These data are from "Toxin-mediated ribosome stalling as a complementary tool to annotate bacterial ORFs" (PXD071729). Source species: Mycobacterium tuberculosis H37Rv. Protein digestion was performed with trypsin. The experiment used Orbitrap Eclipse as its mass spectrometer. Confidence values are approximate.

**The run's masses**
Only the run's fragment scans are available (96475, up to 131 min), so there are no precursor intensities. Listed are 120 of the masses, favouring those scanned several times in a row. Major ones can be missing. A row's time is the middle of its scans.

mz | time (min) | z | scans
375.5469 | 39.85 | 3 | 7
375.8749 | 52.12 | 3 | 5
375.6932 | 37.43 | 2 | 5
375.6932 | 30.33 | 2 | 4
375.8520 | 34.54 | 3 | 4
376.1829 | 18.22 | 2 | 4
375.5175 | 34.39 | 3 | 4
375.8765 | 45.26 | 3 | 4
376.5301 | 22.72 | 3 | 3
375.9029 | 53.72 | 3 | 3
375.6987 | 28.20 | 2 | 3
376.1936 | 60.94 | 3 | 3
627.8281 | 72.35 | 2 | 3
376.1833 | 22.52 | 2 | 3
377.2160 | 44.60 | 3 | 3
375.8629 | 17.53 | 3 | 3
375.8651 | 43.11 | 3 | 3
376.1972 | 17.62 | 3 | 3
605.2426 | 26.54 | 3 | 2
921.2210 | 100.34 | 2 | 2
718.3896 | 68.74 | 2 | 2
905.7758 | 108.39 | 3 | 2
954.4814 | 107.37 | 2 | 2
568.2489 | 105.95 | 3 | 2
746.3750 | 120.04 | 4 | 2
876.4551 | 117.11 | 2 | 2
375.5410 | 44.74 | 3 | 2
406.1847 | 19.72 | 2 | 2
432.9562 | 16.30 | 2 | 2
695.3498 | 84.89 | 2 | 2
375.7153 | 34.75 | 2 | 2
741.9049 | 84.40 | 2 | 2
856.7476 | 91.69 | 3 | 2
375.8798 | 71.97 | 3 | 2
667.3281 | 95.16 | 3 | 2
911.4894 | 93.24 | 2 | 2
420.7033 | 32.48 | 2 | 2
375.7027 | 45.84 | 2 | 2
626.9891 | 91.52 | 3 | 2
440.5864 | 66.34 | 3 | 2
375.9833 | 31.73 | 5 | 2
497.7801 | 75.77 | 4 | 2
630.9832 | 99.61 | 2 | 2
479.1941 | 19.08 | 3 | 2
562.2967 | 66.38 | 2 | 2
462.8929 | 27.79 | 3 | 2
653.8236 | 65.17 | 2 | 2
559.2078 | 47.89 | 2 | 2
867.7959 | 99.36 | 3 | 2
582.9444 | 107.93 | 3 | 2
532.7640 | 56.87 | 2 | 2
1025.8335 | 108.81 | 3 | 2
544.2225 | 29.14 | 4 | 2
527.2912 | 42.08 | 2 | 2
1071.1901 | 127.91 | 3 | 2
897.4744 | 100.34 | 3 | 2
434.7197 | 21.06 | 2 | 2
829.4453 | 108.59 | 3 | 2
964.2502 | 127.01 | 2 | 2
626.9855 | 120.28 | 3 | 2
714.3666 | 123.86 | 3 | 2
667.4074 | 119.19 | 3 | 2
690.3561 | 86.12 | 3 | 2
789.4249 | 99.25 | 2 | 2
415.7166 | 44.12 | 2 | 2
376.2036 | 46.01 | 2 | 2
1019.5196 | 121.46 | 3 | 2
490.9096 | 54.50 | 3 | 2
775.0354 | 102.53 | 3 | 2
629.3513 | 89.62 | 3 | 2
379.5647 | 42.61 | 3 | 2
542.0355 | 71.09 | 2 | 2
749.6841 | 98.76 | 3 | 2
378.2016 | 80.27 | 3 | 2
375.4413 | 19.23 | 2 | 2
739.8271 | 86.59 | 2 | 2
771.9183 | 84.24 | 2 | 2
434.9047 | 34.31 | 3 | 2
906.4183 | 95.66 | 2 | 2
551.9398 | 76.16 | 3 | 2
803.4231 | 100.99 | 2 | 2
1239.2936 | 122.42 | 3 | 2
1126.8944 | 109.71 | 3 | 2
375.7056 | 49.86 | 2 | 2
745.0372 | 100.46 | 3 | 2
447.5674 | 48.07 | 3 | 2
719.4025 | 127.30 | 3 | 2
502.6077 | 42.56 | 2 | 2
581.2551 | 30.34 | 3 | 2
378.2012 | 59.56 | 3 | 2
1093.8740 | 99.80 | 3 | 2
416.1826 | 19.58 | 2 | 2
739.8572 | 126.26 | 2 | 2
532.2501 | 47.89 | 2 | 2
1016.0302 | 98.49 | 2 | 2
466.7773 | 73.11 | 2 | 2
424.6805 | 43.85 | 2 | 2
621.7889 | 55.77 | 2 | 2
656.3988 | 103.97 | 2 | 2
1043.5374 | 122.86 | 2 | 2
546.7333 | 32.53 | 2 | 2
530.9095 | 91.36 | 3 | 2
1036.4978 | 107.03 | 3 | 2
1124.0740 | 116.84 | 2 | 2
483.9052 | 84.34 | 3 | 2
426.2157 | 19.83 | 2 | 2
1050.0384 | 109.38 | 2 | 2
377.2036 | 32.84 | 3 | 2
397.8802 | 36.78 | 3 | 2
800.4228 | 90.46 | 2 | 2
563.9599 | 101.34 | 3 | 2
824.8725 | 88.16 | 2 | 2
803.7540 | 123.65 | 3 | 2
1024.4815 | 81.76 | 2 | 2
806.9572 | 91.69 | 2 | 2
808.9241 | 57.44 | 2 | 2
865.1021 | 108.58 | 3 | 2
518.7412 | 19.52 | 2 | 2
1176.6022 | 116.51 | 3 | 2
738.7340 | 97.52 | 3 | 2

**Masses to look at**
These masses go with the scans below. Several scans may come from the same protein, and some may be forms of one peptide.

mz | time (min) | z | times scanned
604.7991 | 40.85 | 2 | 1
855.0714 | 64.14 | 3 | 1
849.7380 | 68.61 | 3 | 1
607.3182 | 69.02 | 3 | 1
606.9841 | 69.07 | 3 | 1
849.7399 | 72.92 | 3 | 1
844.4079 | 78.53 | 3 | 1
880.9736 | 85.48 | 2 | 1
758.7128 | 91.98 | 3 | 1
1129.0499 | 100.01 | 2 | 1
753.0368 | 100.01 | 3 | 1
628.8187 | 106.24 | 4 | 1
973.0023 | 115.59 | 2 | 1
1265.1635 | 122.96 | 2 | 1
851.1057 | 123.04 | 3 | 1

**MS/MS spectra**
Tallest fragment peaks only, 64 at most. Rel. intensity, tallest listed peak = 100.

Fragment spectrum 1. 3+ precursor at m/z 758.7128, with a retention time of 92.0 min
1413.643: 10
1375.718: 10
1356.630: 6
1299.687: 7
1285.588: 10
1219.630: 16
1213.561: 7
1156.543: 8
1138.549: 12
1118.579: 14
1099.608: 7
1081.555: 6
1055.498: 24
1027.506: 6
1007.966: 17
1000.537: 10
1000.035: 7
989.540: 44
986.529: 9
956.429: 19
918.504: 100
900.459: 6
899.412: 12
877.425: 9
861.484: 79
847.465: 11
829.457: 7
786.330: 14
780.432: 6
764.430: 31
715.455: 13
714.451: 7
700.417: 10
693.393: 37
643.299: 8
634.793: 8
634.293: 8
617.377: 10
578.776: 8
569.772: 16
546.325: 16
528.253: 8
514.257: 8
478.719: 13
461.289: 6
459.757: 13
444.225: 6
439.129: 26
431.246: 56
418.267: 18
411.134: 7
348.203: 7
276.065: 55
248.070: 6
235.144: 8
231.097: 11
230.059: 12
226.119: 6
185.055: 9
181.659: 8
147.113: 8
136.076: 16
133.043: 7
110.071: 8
First choice: C[+57.0215]DYPLHLGVTEAGPAFQGTIK
Conf.: confident, 99%
Source protein: 4-hydroxy-3-methylbut-2-en-1-yl diphosphate synthase (flavodoxin) (ispG, P9WKG3)
Marked peaks:
mz,ion
147.113,y_1
418.267,y_4
546.325,y_5
693.393,y_6
764.430,y_7
861.484,y_8
431.246,y_8^2
918.504,y_9
459.757,y_9^2
989.540,y_10
1118.579,y_11
1219.630,y_12
1375.718,y_14
1000.035,y_19^2
276.065,b_2
439.129,b_3
786.330,b_6
899.412,b_7
956.429,b_8
478.719,b_8^2
1055.498,b_9
528.253,b_9^2
1156.543,b_10
578.776,b_10^2
1285.588,b_11
643.299,b_11^2
1356.630,b_12
1413.643,b_13
1007.966,b_19^2
569.772,b_10-18^2
634.293,b_11-18^2
133.043,a_1
248.070,a_2
411.134,a_3
1027.506,a_9
226.119,internal AGP
231.097,internal TE
348.203,internal PLH
444.225,internal PAFQ
461.289,internal PLHL
617.377,internal PLHLGV
110.071,H immonium
136.076,Y immonium
634.793,b_11-18^2 isotope
1000.537,y_19^2 isotope

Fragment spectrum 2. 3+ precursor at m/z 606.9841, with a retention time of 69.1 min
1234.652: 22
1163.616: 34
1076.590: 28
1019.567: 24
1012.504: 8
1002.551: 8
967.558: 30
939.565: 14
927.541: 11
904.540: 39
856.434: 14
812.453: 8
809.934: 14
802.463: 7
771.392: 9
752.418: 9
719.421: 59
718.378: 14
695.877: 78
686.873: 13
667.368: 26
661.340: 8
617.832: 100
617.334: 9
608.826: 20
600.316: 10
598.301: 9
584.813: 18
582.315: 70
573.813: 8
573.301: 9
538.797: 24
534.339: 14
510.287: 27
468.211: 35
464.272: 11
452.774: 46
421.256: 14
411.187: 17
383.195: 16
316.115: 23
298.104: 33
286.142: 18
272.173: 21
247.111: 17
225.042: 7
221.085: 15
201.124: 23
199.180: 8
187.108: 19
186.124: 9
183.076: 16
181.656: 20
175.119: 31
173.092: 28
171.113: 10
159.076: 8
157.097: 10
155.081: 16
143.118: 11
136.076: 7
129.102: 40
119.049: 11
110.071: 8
First choice: EADLGVASGN[+0.9840]GKGQIFVR
Conf.: confident, 99%
Source protein: 4-hydroxy-3-methylbut-2-en-1-yl diphosphate synthase (flavodoxin) (ispG, P9WKG3)
Marked peaks:
mz,ion
175.119,y_1
421.256,y_3
534.339,y_4
719.421,y_6
904.540,y_8
452.774,y_8^2
1019.567,y_9
510.287,y_9^2
1076.590,y_10
538.797,y_10^2
1163.616,y_11
582.315,y_11^2
1234.652,y_12
617.832,y_12^2
667.368,y_13^2
695.877,y_14^2
752.418,y_15^2
809.934,y_16^2
316.115,b_3
1002.551,y_9-17
608.826,y_12-18^2
686.873,y_14-18^2
183.076,b_2-18
298.104,b_3-18
411.187,b_4-18
468.211,b_5-18
173.092,a_2
129.102,internal GV-28
143.118,internal LG-28
157.097,internal GV
159.076,internal AS
171.113,internal LG
186.124,internal GK
286.142,internal DLG

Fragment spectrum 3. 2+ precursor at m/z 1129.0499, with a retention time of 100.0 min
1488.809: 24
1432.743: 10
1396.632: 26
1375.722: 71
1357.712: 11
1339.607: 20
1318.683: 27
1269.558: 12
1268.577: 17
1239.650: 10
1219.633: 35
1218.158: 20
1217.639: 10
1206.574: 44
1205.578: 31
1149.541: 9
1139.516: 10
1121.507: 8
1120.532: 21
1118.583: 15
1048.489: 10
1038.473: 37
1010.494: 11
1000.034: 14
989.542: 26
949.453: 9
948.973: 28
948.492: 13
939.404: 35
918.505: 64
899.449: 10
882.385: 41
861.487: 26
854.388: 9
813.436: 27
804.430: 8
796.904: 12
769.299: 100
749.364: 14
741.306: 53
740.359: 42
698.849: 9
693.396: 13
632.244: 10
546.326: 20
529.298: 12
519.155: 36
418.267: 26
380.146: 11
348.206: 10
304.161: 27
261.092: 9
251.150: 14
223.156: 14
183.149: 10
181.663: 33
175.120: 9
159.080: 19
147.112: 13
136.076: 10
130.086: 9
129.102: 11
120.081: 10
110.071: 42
Compared with scan 1, the neutral mass is about 17.03 Da lighter. Shared peaks include scan 1's y_6, y_8, y_9, y_10, y_11, y_12, y_14 and y_19^2. Shifted by that mass: scan 1's b_6 to 769.299, b_7 to 882.385, b_8 to 939.404, b_9 to 1038.473, b_10 to 1139.516.
First choice: C[+39.9949]DYPLHLGVTEAGPAFQGTIK
Conf.: likely, 70%
Source protein: 4-hydroxy-3-methylbut-2-en-1-yl diphosphate synthase (flavodoxin) (ispG, P9WKG3), if the peptide is right
Marked peaks:
mz,ion
147.112,y_1
418.267,y_4
546.326,y_5
693.396,y_6
861.487,y_8
918.505,y_9
989.542,y_10
1118.583,y_11
1219.633,y_12
1375.722,y_14
1488.809,y_15
813.436,y_16^2
1000.034,y_19^2
519.155,b_4
632.244,b_5
769.299,b_6
882.385,b_7
939.404,b_8
1038.473,b_9
1139.516,b_10
1268.577,b_11
1339.607,b_12
1396.632,b_13
129.102,y_1-18
130.086,y_1-17
529.298,y_5-17
1357.712,y_14-18
804.430,y_16-18^2
1121.507,b_10-18
741.306,a_6
854.388,a_7
1120.532,precursor-17^2
223.156,internal LH-28
251.150,internal LH
348.206,internal PLH
110.071,H immonium
120.081,F immonium
136.076,Y immonium

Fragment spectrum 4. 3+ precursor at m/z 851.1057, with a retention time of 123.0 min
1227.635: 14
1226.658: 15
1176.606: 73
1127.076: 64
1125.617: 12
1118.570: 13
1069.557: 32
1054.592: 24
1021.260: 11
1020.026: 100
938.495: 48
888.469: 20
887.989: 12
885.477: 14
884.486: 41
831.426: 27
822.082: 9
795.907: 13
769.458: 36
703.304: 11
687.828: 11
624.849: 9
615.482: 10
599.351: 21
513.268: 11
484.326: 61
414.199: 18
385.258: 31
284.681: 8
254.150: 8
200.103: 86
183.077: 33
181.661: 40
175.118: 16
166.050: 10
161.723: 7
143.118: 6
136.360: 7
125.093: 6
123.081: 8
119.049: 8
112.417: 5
First choice: AQVDVYTLANEVTAGLDGLDVPLR + a sodium ion in place of a proton (+21.982 Da) (site open)
Conf.: probable, 90%
Source protein: 4-hydroxy-3-methylbut-2-en-1-yl diphosphate synthase (flavodoxin) (ispG, P9WKG3)
Marked peaks:
mz,ion
175.118,y_1
385.258,y_3
484.326,y_4
599.351,y_5
769.458,y_7
884.486,y_8
1054.592,y_10
1125.617,y_11
795.907,y_15^2
831.426,y_16^2
938.495,y_18^2
1020.026,y_19^2
1069.557,y_20^2
1127.076,y_21^2
1176.606,y_22^2
200.103,b_2
414.199,b_4
513.268,b_5
1118.570,y_21-17^2
183.077,b_2-17

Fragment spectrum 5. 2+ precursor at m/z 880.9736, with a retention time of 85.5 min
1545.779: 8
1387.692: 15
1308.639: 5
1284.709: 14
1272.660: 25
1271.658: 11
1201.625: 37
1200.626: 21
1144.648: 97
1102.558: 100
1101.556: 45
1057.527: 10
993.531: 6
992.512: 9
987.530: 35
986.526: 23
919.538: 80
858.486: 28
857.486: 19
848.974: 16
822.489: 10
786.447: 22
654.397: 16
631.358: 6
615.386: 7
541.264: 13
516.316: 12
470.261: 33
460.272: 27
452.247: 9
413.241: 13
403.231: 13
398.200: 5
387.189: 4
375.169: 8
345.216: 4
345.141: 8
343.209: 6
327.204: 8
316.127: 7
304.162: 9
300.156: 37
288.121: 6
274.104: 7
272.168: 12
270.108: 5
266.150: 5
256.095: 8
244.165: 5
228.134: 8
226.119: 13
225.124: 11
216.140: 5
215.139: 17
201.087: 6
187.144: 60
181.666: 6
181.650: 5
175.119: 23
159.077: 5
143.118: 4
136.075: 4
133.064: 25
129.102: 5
First choice: [+42.0106]-TVGLGM[+15.9949]PQPPAPTLAPR
Conf.: confident, 99%
Source protein: 4-hydroxy-3-methylbut-2-en-1-yl diphosphate synthase (flavodoxin) (ispG, P9WKG3)
Marked peaks:
mz,ion
175.119,y_1
272.168,y_2
343.209,y_3
654.397,y_6
822.489,y_8
919.538,y_9
460.272,y_9^2
1144.648,y_11
300.156,b_3
413.241,b_4
470.261,b_5
403.231,y_8-17^2
1284.709,y_13-64
225.124,b_2-18
452.247,b_5-18
215.139,a_2
848.974,precursor-64^2
228.134,internal GLG
266.150,internal PPA
327.204,internal VGLG
375.169,internal GLGM[+15.9949]
216.140,a_2 isotope
Probably co-isolated: TLGTDAVDEAGNVIVER, 2+, precursor 879.95. Ions: y_2 304.162, y_4 516.316, y_5 615.386, y_7 786.447, y_8 857.486, y_9 986.526, y_10 1101.556, y_11 1200.626, y_12 1271.658

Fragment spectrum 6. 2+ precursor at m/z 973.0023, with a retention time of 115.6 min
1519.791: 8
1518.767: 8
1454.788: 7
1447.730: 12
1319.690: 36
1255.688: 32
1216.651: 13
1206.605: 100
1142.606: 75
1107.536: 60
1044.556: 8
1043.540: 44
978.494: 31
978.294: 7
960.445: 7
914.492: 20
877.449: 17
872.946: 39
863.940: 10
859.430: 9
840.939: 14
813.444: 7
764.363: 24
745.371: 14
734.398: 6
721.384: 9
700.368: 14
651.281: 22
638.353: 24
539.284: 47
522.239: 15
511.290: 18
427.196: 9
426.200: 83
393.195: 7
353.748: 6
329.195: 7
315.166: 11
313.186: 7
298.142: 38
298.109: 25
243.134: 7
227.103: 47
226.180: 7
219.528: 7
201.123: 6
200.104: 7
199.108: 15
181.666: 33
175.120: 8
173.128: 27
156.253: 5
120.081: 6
First choice: TVPEAQIVETLIEEAM[+15.9949]R
Conf.: confident, 99%
Source protein: 4-hydroxy-3-methylbut-2-en-1-yl diphosphate synthase (flavodoxin) (ispG, P9WKG3)
Marked peaks:
mz,ion
175.120,y_1
393.195,y_3
522.239,y_4
651.281,y_5
764.363,y_6
877.449,y_7
978.494,y_8
1107.536,y_9
1206.605,y_10
1319.690,y_11
1447.730,y_12
1518.767,y_13
872.946,y_15^2
201.123,b_2
329.195,y_3-64
700.368,y_6-64
813.444,y_7-64
859.430,y_7-18
914.492,y_8-64
1043.540,y_9-64
1142.606,y_10-64
1255.688,y_11-64
1454.788,y_13-64
863.940,y_15-18^2
721.384,b_7-18
173.128,a_2
298.142,internal PEA
313.186,internal AQI
426.200,internal PEAQ
539.284,internal PEAQI
638.353,internal PEAQIV

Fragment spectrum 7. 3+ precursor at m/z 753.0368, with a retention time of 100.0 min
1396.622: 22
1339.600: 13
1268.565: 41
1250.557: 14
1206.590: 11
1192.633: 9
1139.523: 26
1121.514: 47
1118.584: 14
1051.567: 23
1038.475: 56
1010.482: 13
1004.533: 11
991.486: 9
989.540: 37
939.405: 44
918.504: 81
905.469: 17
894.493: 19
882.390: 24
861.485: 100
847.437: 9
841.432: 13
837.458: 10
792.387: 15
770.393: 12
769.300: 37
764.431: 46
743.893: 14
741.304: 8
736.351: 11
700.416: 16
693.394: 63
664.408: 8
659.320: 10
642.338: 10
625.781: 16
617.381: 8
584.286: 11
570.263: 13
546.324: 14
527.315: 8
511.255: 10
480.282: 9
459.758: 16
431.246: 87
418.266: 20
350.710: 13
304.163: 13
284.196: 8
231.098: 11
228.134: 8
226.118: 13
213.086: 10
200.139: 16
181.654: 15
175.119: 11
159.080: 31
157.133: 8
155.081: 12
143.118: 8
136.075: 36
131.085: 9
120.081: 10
Compared with scan 1, this peptide measures about 17.03 Da lighter. Recurring here: that scan's y_6, y_7, y_8, y_8^2, y_9, y_9^2, y_10 and y_11. Shifted by that mass: that scan's b_6 to 769.300, b_7 to 882.390, b_8 to 939.405, b_9 to 1038.475, b_10 to 1139.523.
First choice: C[+39.9949]DYPLHLGVTEAGPAFQGTIK
Conf.: likely, 65%
Source protein: 4-hydroxy-3-methylbut-2-en-1-yl diphosphate synthase (flavodoxin) (ispG, P9WKG3), if the peptide is right
Marked peaks:
mz,ion
418.266,y_4
546.324,y_5
693.394,y_6
764.431,y_7
861.485,y_8
431.246,y_8^2
918.504,y_9
459.758,y_9^2
989.540,y_10
1118.584,y_11
769.300,b_6
882.390,b_7
939.405,b_8
1038.475,b_9
1139.523,b_10
570.263,b_10^2
1268.565,b_11
1339.600,b_12
1396.622,b_13
1121.514,b_10-18
1250.557,b_11-18
625.781,b_11-18^2
741.304,a_6
1010.482,a_9
155.081,internal GP
213.086,internal TE-18
226.118,internal AGP
231.098,internal TE
617.381,internal PLHLGV
120.081,F immonium
136.075,Y immonium

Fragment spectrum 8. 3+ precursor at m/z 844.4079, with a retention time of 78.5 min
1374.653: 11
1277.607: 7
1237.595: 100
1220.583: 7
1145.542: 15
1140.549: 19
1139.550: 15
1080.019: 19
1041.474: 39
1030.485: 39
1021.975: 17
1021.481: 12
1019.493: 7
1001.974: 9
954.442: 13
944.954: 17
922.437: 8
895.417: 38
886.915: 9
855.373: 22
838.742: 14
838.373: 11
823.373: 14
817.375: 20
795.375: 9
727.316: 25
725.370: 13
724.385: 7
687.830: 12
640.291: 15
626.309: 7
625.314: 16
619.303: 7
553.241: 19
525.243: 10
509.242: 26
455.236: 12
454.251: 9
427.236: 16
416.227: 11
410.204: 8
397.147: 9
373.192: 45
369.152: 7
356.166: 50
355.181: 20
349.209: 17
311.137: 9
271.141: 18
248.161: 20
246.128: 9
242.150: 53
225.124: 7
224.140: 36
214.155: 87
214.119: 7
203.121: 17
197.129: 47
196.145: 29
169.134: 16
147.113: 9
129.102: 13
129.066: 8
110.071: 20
First choice: QLMVGNVGVGSDHPVSVQSMC[+57.0215]TTK
Conf.: confident, 99%
Source protein: 4-hydroxy-3-methylbut-2-en-1-yl diphosphate synthase (flavodoxin) (ispG, P9WKG3)
Marked peaks:
mz,ion
147.113,y_1
248.161,y_2
349.209,y_3
509.242,y_4
727.316,y_6
855.373,y_7
954.442,y_8
1041.474,y_9
1140.549,y_10
1237.595,y_11
619.303,y_11^2
1374.653,y_12
687.830,y_12^2
817.375,y_15^2
895.417,y_17^2
944.954,y_18^2
1001.974,y_19^2
1030.485,y_20^2
1080.019,y_21^2
1145.542,y_22^2
242.150,b_2
373.192,b_3
129.102,y_1-18
1220.583,y_11-17
886.915,y_17-17^2
1021.481,y_20-18^2
1021.975,y_20-17^2
224.140,b_2-18
225.124,b_2-17
355.181,b_3-18
356.166,b_3-17
454.251,b_4-18
455.236,b_4-17
625.314,b_6-18
724.385,b_7-18
725.370,b_7-17
1139.550,b_12-18
1277.607,b_13-17
214.155,a_2
838.742,precursor-17^3
169.134,internal PV-28
197.129,internal PV
214.119,internal NV
271.141,internal VGN
397.147,internal GSDH
110.071,H immonium

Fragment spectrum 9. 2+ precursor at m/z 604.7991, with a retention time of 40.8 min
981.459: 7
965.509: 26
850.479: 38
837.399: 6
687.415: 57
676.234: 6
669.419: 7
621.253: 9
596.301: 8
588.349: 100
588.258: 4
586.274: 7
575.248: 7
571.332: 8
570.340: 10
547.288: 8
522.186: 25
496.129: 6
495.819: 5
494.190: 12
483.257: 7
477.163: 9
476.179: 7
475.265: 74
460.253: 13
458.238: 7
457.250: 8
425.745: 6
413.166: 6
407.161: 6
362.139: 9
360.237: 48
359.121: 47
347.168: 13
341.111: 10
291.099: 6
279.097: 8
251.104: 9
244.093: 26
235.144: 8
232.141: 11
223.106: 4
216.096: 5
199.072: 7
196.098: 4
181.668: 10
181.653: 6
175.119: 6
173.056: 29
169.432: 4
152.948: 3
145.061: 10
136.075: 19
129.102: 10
First choice: no reliable match

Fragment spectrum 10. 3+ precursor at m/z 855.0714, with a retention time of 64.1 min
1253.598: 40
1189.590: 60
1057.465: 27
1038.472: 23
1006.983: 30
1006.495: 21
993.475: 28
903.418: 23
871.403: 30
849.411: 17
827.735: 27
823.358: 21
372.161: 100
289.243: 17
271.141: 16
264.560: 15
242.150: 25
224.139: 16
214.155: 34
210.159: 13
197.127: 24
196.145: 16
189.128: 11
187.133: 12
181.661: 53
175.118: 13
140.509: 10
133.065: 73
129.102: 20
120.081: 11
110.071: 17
First choice: QLM[+15.9949]VGNVGVGSDHPVSVQSM[+15.9949]C[+57.0215]TTK
Conf.: probable, 90%
Source protein: 4-hydroxy-3-methylbut-2-en-1-yl diphosphate synthase (flavodoxin) (ispG, P9WKG3)
Marked peaks:
mz,ion
372.161,y_6^2
1057.465,y_9
1253.598,y_11
903.418,y_17^2
1038.472,y_20^2
242.150,b_2
129.102,y_1-18
993.475,y_9-64
1189.590,y_11-64
224.139,b_2-18
214.155,a_2
849.411,precursor-17^3
271.141,internal VGN
110.071,H immonium

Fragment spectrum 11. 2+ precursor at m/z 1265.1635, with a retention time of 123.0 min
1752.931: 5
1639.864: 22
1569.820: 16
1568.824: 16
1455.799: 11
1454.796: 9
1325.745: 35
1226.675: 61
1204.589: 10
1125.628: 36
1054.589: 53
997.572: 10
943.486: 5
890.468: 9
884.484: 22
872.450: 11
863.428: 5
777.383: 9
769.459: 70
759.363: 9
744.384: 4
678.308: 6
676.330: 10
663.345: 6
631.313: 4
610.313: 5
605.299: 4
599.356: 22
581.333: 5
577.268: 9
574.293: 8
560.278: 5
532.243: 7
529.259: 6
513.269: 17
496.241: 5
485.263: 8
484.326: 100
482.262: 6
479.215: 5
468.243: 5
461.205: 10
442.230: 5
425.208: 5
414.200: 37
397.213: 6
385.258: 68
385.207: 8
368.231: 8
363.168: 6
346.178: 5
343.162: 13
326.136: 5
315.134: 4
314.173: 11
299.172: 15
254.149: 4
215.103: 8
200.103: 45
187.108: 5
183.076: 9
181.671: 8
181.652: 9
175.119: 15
Against scan 4, the neutral mass is about 21.98 Da lighter. Shared peaks include scan 4's y_1, y_3, y_4, y_5, y_7, y_8, y_10 and y_11.
First choice: AQVDVYTLANEVTAGLDGLDVPLR
Conf.: confident, 99%
Source protein: 4-hydroxy-3-methylbut-2-en-1-yl diphosphate synthase (flavodoxin) (ispG, P9WKG3)
Marked peaks:
mz,ion
175.119,y_1
385.258,y_3
484.326,y_4
599.356,y_5
769.459,y_7
884.484,y_8
997.572,y_9
1054.589,y_10
1125.628,y_11
1226.675,y_12
1325.745,y_13
1454.796,y_14
1568.824,y_15
1639.864,y_16
200.103,b_2
299.172,b_3
414.200,b_4
513.269,b_5
676.330,b_6
777.383,b_7
890.468,b_8
1204.589,b_11
368.231,y_3-17
183.076,b_2-17
496.241,b_5-17
759.363,b_7-18
872.450,b_8-18
943.486,b_9-18
187.108,internal VD-28
215.103,internal VD
314.173,internal VDV
343.162,internal QVD
385.207,internal GLDV
442.230,internal QVDV
479.215,internal DVYT
1455.799,y_14 isotope
1569.820,y_15 isotope

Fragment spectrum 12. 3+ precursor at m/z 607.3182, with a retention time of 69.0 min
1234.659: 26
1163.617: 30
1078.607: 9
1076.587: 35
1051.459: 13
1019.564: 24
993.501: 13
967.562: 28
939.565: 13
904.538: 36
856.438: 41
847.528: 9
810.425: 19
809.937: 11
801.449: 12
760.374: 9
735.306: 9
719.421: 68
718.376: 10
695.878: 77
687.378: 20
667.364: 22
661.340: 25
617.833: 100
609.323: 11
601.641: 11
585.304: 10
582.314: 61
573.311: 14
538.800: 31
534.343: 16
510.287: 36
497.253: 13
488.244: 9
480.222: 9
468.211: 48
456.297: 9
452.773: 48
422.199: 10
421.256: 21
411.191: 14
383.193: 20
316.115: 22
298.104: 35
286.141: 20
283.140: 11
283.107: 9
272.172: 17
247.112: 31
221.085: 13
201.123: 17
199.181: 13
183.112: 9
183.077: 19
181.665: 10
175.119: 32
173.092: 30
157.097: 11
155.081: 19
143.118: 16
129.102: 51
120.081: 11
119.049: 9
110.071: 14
First choice: EADLGVASGN[+0.9840]GKGQIFVR with an M+1 precursor
Conf.: probable, 90%
Source protein: 4-hydroxy-3-methylbut-2-en-1-yl diphosphate synthase (flavodoxin) (ispG, P9WKG3)
Marked peaks:
mz,ion
175.119,y_1
421.256,y_3
534.343,y_4
719.421,y_6
904.538,y_8
452.773,y_8^2
1019.564,y_9
510.287,y_9^2
1076.587,y_10
538.800,y_10^2
1163.617,y_11
582.314,y_11^2
1234.659,y_12
617.833,y_12^2
667.364,y_13^2
695.878,y_14^2
809.937,y_16^2
316.115,b_3
573.311,y_11-18^2
609.323,y_12-17^2
183.077,b_2-18
298.104,b_3-18
411.191,b_4-18
468.211,b_5-18
173.092,a_2
129.102,internal GV-28
157.097,internal GV
286.141,internal DLG
120.081,F immonium

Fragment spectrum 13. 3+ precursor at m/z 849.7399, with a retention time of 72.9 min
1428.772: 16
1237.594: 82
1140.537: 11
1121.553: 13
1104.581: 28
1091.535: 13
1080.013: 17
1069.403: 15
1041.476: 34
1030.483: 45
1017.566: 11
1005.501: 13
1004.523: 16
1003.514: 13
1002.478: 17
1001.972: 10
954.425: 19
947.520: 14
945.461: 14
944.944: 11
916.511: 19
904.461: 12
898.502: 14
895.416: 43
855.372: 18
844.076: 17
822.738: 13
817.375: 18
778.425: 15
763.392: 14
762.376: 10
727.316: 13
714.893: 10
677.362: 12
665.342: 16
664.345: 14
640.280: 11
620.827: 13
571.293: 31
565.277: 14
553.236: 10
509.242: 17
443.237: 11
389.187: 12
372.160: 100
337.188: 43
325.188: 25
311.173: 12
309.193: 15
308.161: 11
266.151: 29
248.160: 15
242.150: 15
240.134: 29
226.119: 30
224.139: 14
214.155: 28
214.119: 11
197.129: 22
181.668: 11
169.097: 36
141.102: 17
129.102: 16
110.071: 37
Compared with scan 10, the neutral mass is about 15.99 Da lighter. Recurring here: scan 10's b_2. Moved by the same mass, divided by the ion's charge: that scan's y_9 to 1041.476, y_11 to 1237.594, y_17^2 to 895.416, y_20^2 to 1030.483.
First choice: QLM[+15.9949]VGNVGVGSDHPVSVQSMC[+57.0215]TTK
Conf.: confident, 99%
Source protein: 4-hydroxy-3-methylbut-2-en-1-yl diphosphate synthase (flavodoxin) (ispG, P9WKG3)
Marked peaks:
mz,ion
248.160,y_2
509.242,y_4
640.280,y_5
727.316,y_6
855.372,y_7
954.425,y_8
1041.476,y_9
1140.537,y_10
1237.594,y_11
817.375,y_15^2
895.416,y_17^2
944.944,y_18^2
1001.972,y_19^2
1030.483,y_20^2
1080.013,y_21^2
242.150,b_2
389.187,b_3
129.102,y_1-18
224.139,b_2-18
325.188,b_3-64
372.160,b_3-17
945.461,b_19-18^2
214.155,a_2
844.076,precursor-17^3
197.129,internal PV
214.119,internal NV
110.071,H immonium
1002.478,y_19^2 isotope

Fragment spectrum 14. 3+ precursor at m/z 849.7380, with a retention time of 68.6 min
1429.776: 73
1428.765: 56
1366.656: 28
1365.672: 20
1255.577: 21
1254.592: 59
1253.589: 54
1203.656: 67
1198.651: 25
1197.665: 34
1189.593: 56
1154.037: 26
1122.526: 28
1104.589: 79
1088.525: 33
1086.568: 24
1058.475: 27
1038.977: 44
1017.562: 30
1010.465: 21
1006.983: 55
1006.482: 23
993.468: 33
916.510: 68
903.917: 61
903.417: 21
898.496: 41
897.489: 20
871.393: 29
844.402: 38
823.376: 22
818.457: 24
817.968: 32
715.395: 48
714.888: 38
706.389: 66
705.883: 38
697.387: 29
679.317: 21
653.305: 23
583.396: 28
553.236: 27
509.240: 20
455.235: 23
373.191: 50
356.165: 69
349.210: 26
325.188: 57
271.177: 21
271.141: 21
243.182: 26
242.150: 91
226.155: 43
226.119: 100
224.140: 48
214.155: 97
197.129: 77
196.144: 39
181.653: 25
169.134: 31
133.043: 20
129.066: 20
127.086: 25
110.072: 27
Relative to scan 10, the neutral mass is about 16.00 Da lighter. Recurring here: that scan's b_2, y_11 and y_17^2.
First choice: QLMVGNVGVGSDHPVSVQSM[+15.9949]C[+57.0215]TTK
Conf.: probable, 90%
Source protein: 4-hydroxy-3-methylbut-2-en-1-yl diphosphate synthase (flavodoxin) (ispG, P9WKG3)
Marked peaks:
mz,ion
349.210,y_3
509.240,y_4
1253.589,y_11
903.417,y_17^2
242.150,b_2
373.191,b_3
993.468,y_9-64
1189.593,y_11-64
224.140,b_2-18
356.165,b_3-17
455.235,b_4-17
214.155,a_2
271.141,internal VGN
110.072,H immonium
133.043,C(cam) immonium
1254.592,y_11 isotope

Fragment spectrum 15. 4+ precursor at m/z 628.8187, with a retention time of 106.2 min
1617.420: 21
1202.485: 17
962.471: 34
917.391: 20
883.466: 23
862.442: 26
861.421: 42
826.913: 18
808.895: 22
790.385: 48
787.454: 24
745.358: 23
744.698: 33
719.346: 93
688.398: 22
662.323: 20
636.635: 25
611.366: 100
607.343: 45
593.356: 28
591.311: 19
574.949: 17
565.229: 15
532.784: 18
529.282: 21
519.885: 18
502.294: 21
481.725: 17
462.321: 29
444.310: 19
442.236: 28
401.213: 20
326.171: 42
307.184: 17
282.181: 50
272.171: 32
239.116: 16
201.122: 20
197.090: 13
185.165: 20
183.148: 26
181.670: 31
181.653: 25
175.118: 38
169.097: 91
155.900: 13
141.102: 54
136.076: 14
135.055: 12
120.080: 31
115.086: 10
First choice: THDVNSTLQQIAELTAAGC[+57.0215]DIVR
Conf.: probable, 90%
Source protein: 4-hydroxy-3-methylbut-2-en-1-yl diphosphate synthase (flavodoxin) (ispG, P9WKG3)
Marked peaks:
mz,ion
175.118,y_1
502.294,y_4
662.323,y_5
719.346,y_6
790.385,y_7
861.421,y_8
962.471,y_9
239.116,b_2
529.282,y_10-18^2

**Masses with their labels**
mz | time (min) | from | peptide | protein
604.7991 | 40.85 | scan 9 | unknown | -
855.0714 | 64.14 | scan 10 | QLM[+15.9949]VGNVGVGSDHPVSVQSM[+15.9949]C[+57.0215]TTK | ispG
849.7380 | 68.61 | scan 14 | QLMVGNVGVGSDHPVSVQSM[+15.9949]C[+57.0215]TTK | ispG
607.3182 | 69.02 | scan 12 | EADLGVASGN[+0.9840]GKGQIFVR with an M+1 precursor | ispG
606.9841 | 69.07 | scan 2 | EADLGVASGN[+0.9840]GKGQIFVR | ispG
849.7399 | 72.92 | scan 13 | QLM[+15.9949]VGNVGVGSDHPVSVQSMC[+57.0215]TTK | ispG
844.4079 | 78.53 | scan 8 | QLMVGNVGVGSDHPVSVQSMC[+57.0215]TTK | ispG
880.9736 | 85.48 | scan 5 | [+42.0106]-TVGLGM[+15.9949]PQPPAPTLAPR | ispG
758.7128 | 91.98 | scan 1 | C[+57.0215]DYPLHLGVTEAGPAFQGTIK | ispG
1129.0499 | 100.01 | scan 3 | C[+39.9949]DYPLHLGVTEAGPAFQGTIK (uncertain) | ispG, if the peptide is right
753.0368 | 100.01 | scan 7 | C[+39.9949]DYPLHLGVTEAGPAFQGTIK (uncertain) | ispG, if the peptide is right
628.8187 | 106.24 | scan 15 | THDVNSTLQQIAELTAAGC[+57.0215]DIVR | ispG
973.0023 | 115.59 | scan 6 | TVPEAQIVETLIEEAM[+15.9949]R | ispG
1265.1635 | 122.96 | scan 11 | AQVDVYTLANEVTAGLDGLDVPLR | ispG
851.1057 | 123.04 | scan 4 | AQVDVYTLANEVTAGLDGLDVPLR, carrying a sodium ion in place of a proton (+21.982 Da) at an undetermined site | ispG

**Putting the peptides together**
- Scans 1, 2, 4, 5, 6, 8, 10, 11, 12, 13, 14 and 15: 7 peptides of 4-hydroxy-3-methylbut-2-en-1-yl diphosphate synthase (flavodoxin) (ispG, P9WKG3). These scans cover residues 2-18, 23-69, 209-229, 286-309, 325-342 and 348-364 of its 387 residues. Scans 3 and 7 may belong here too.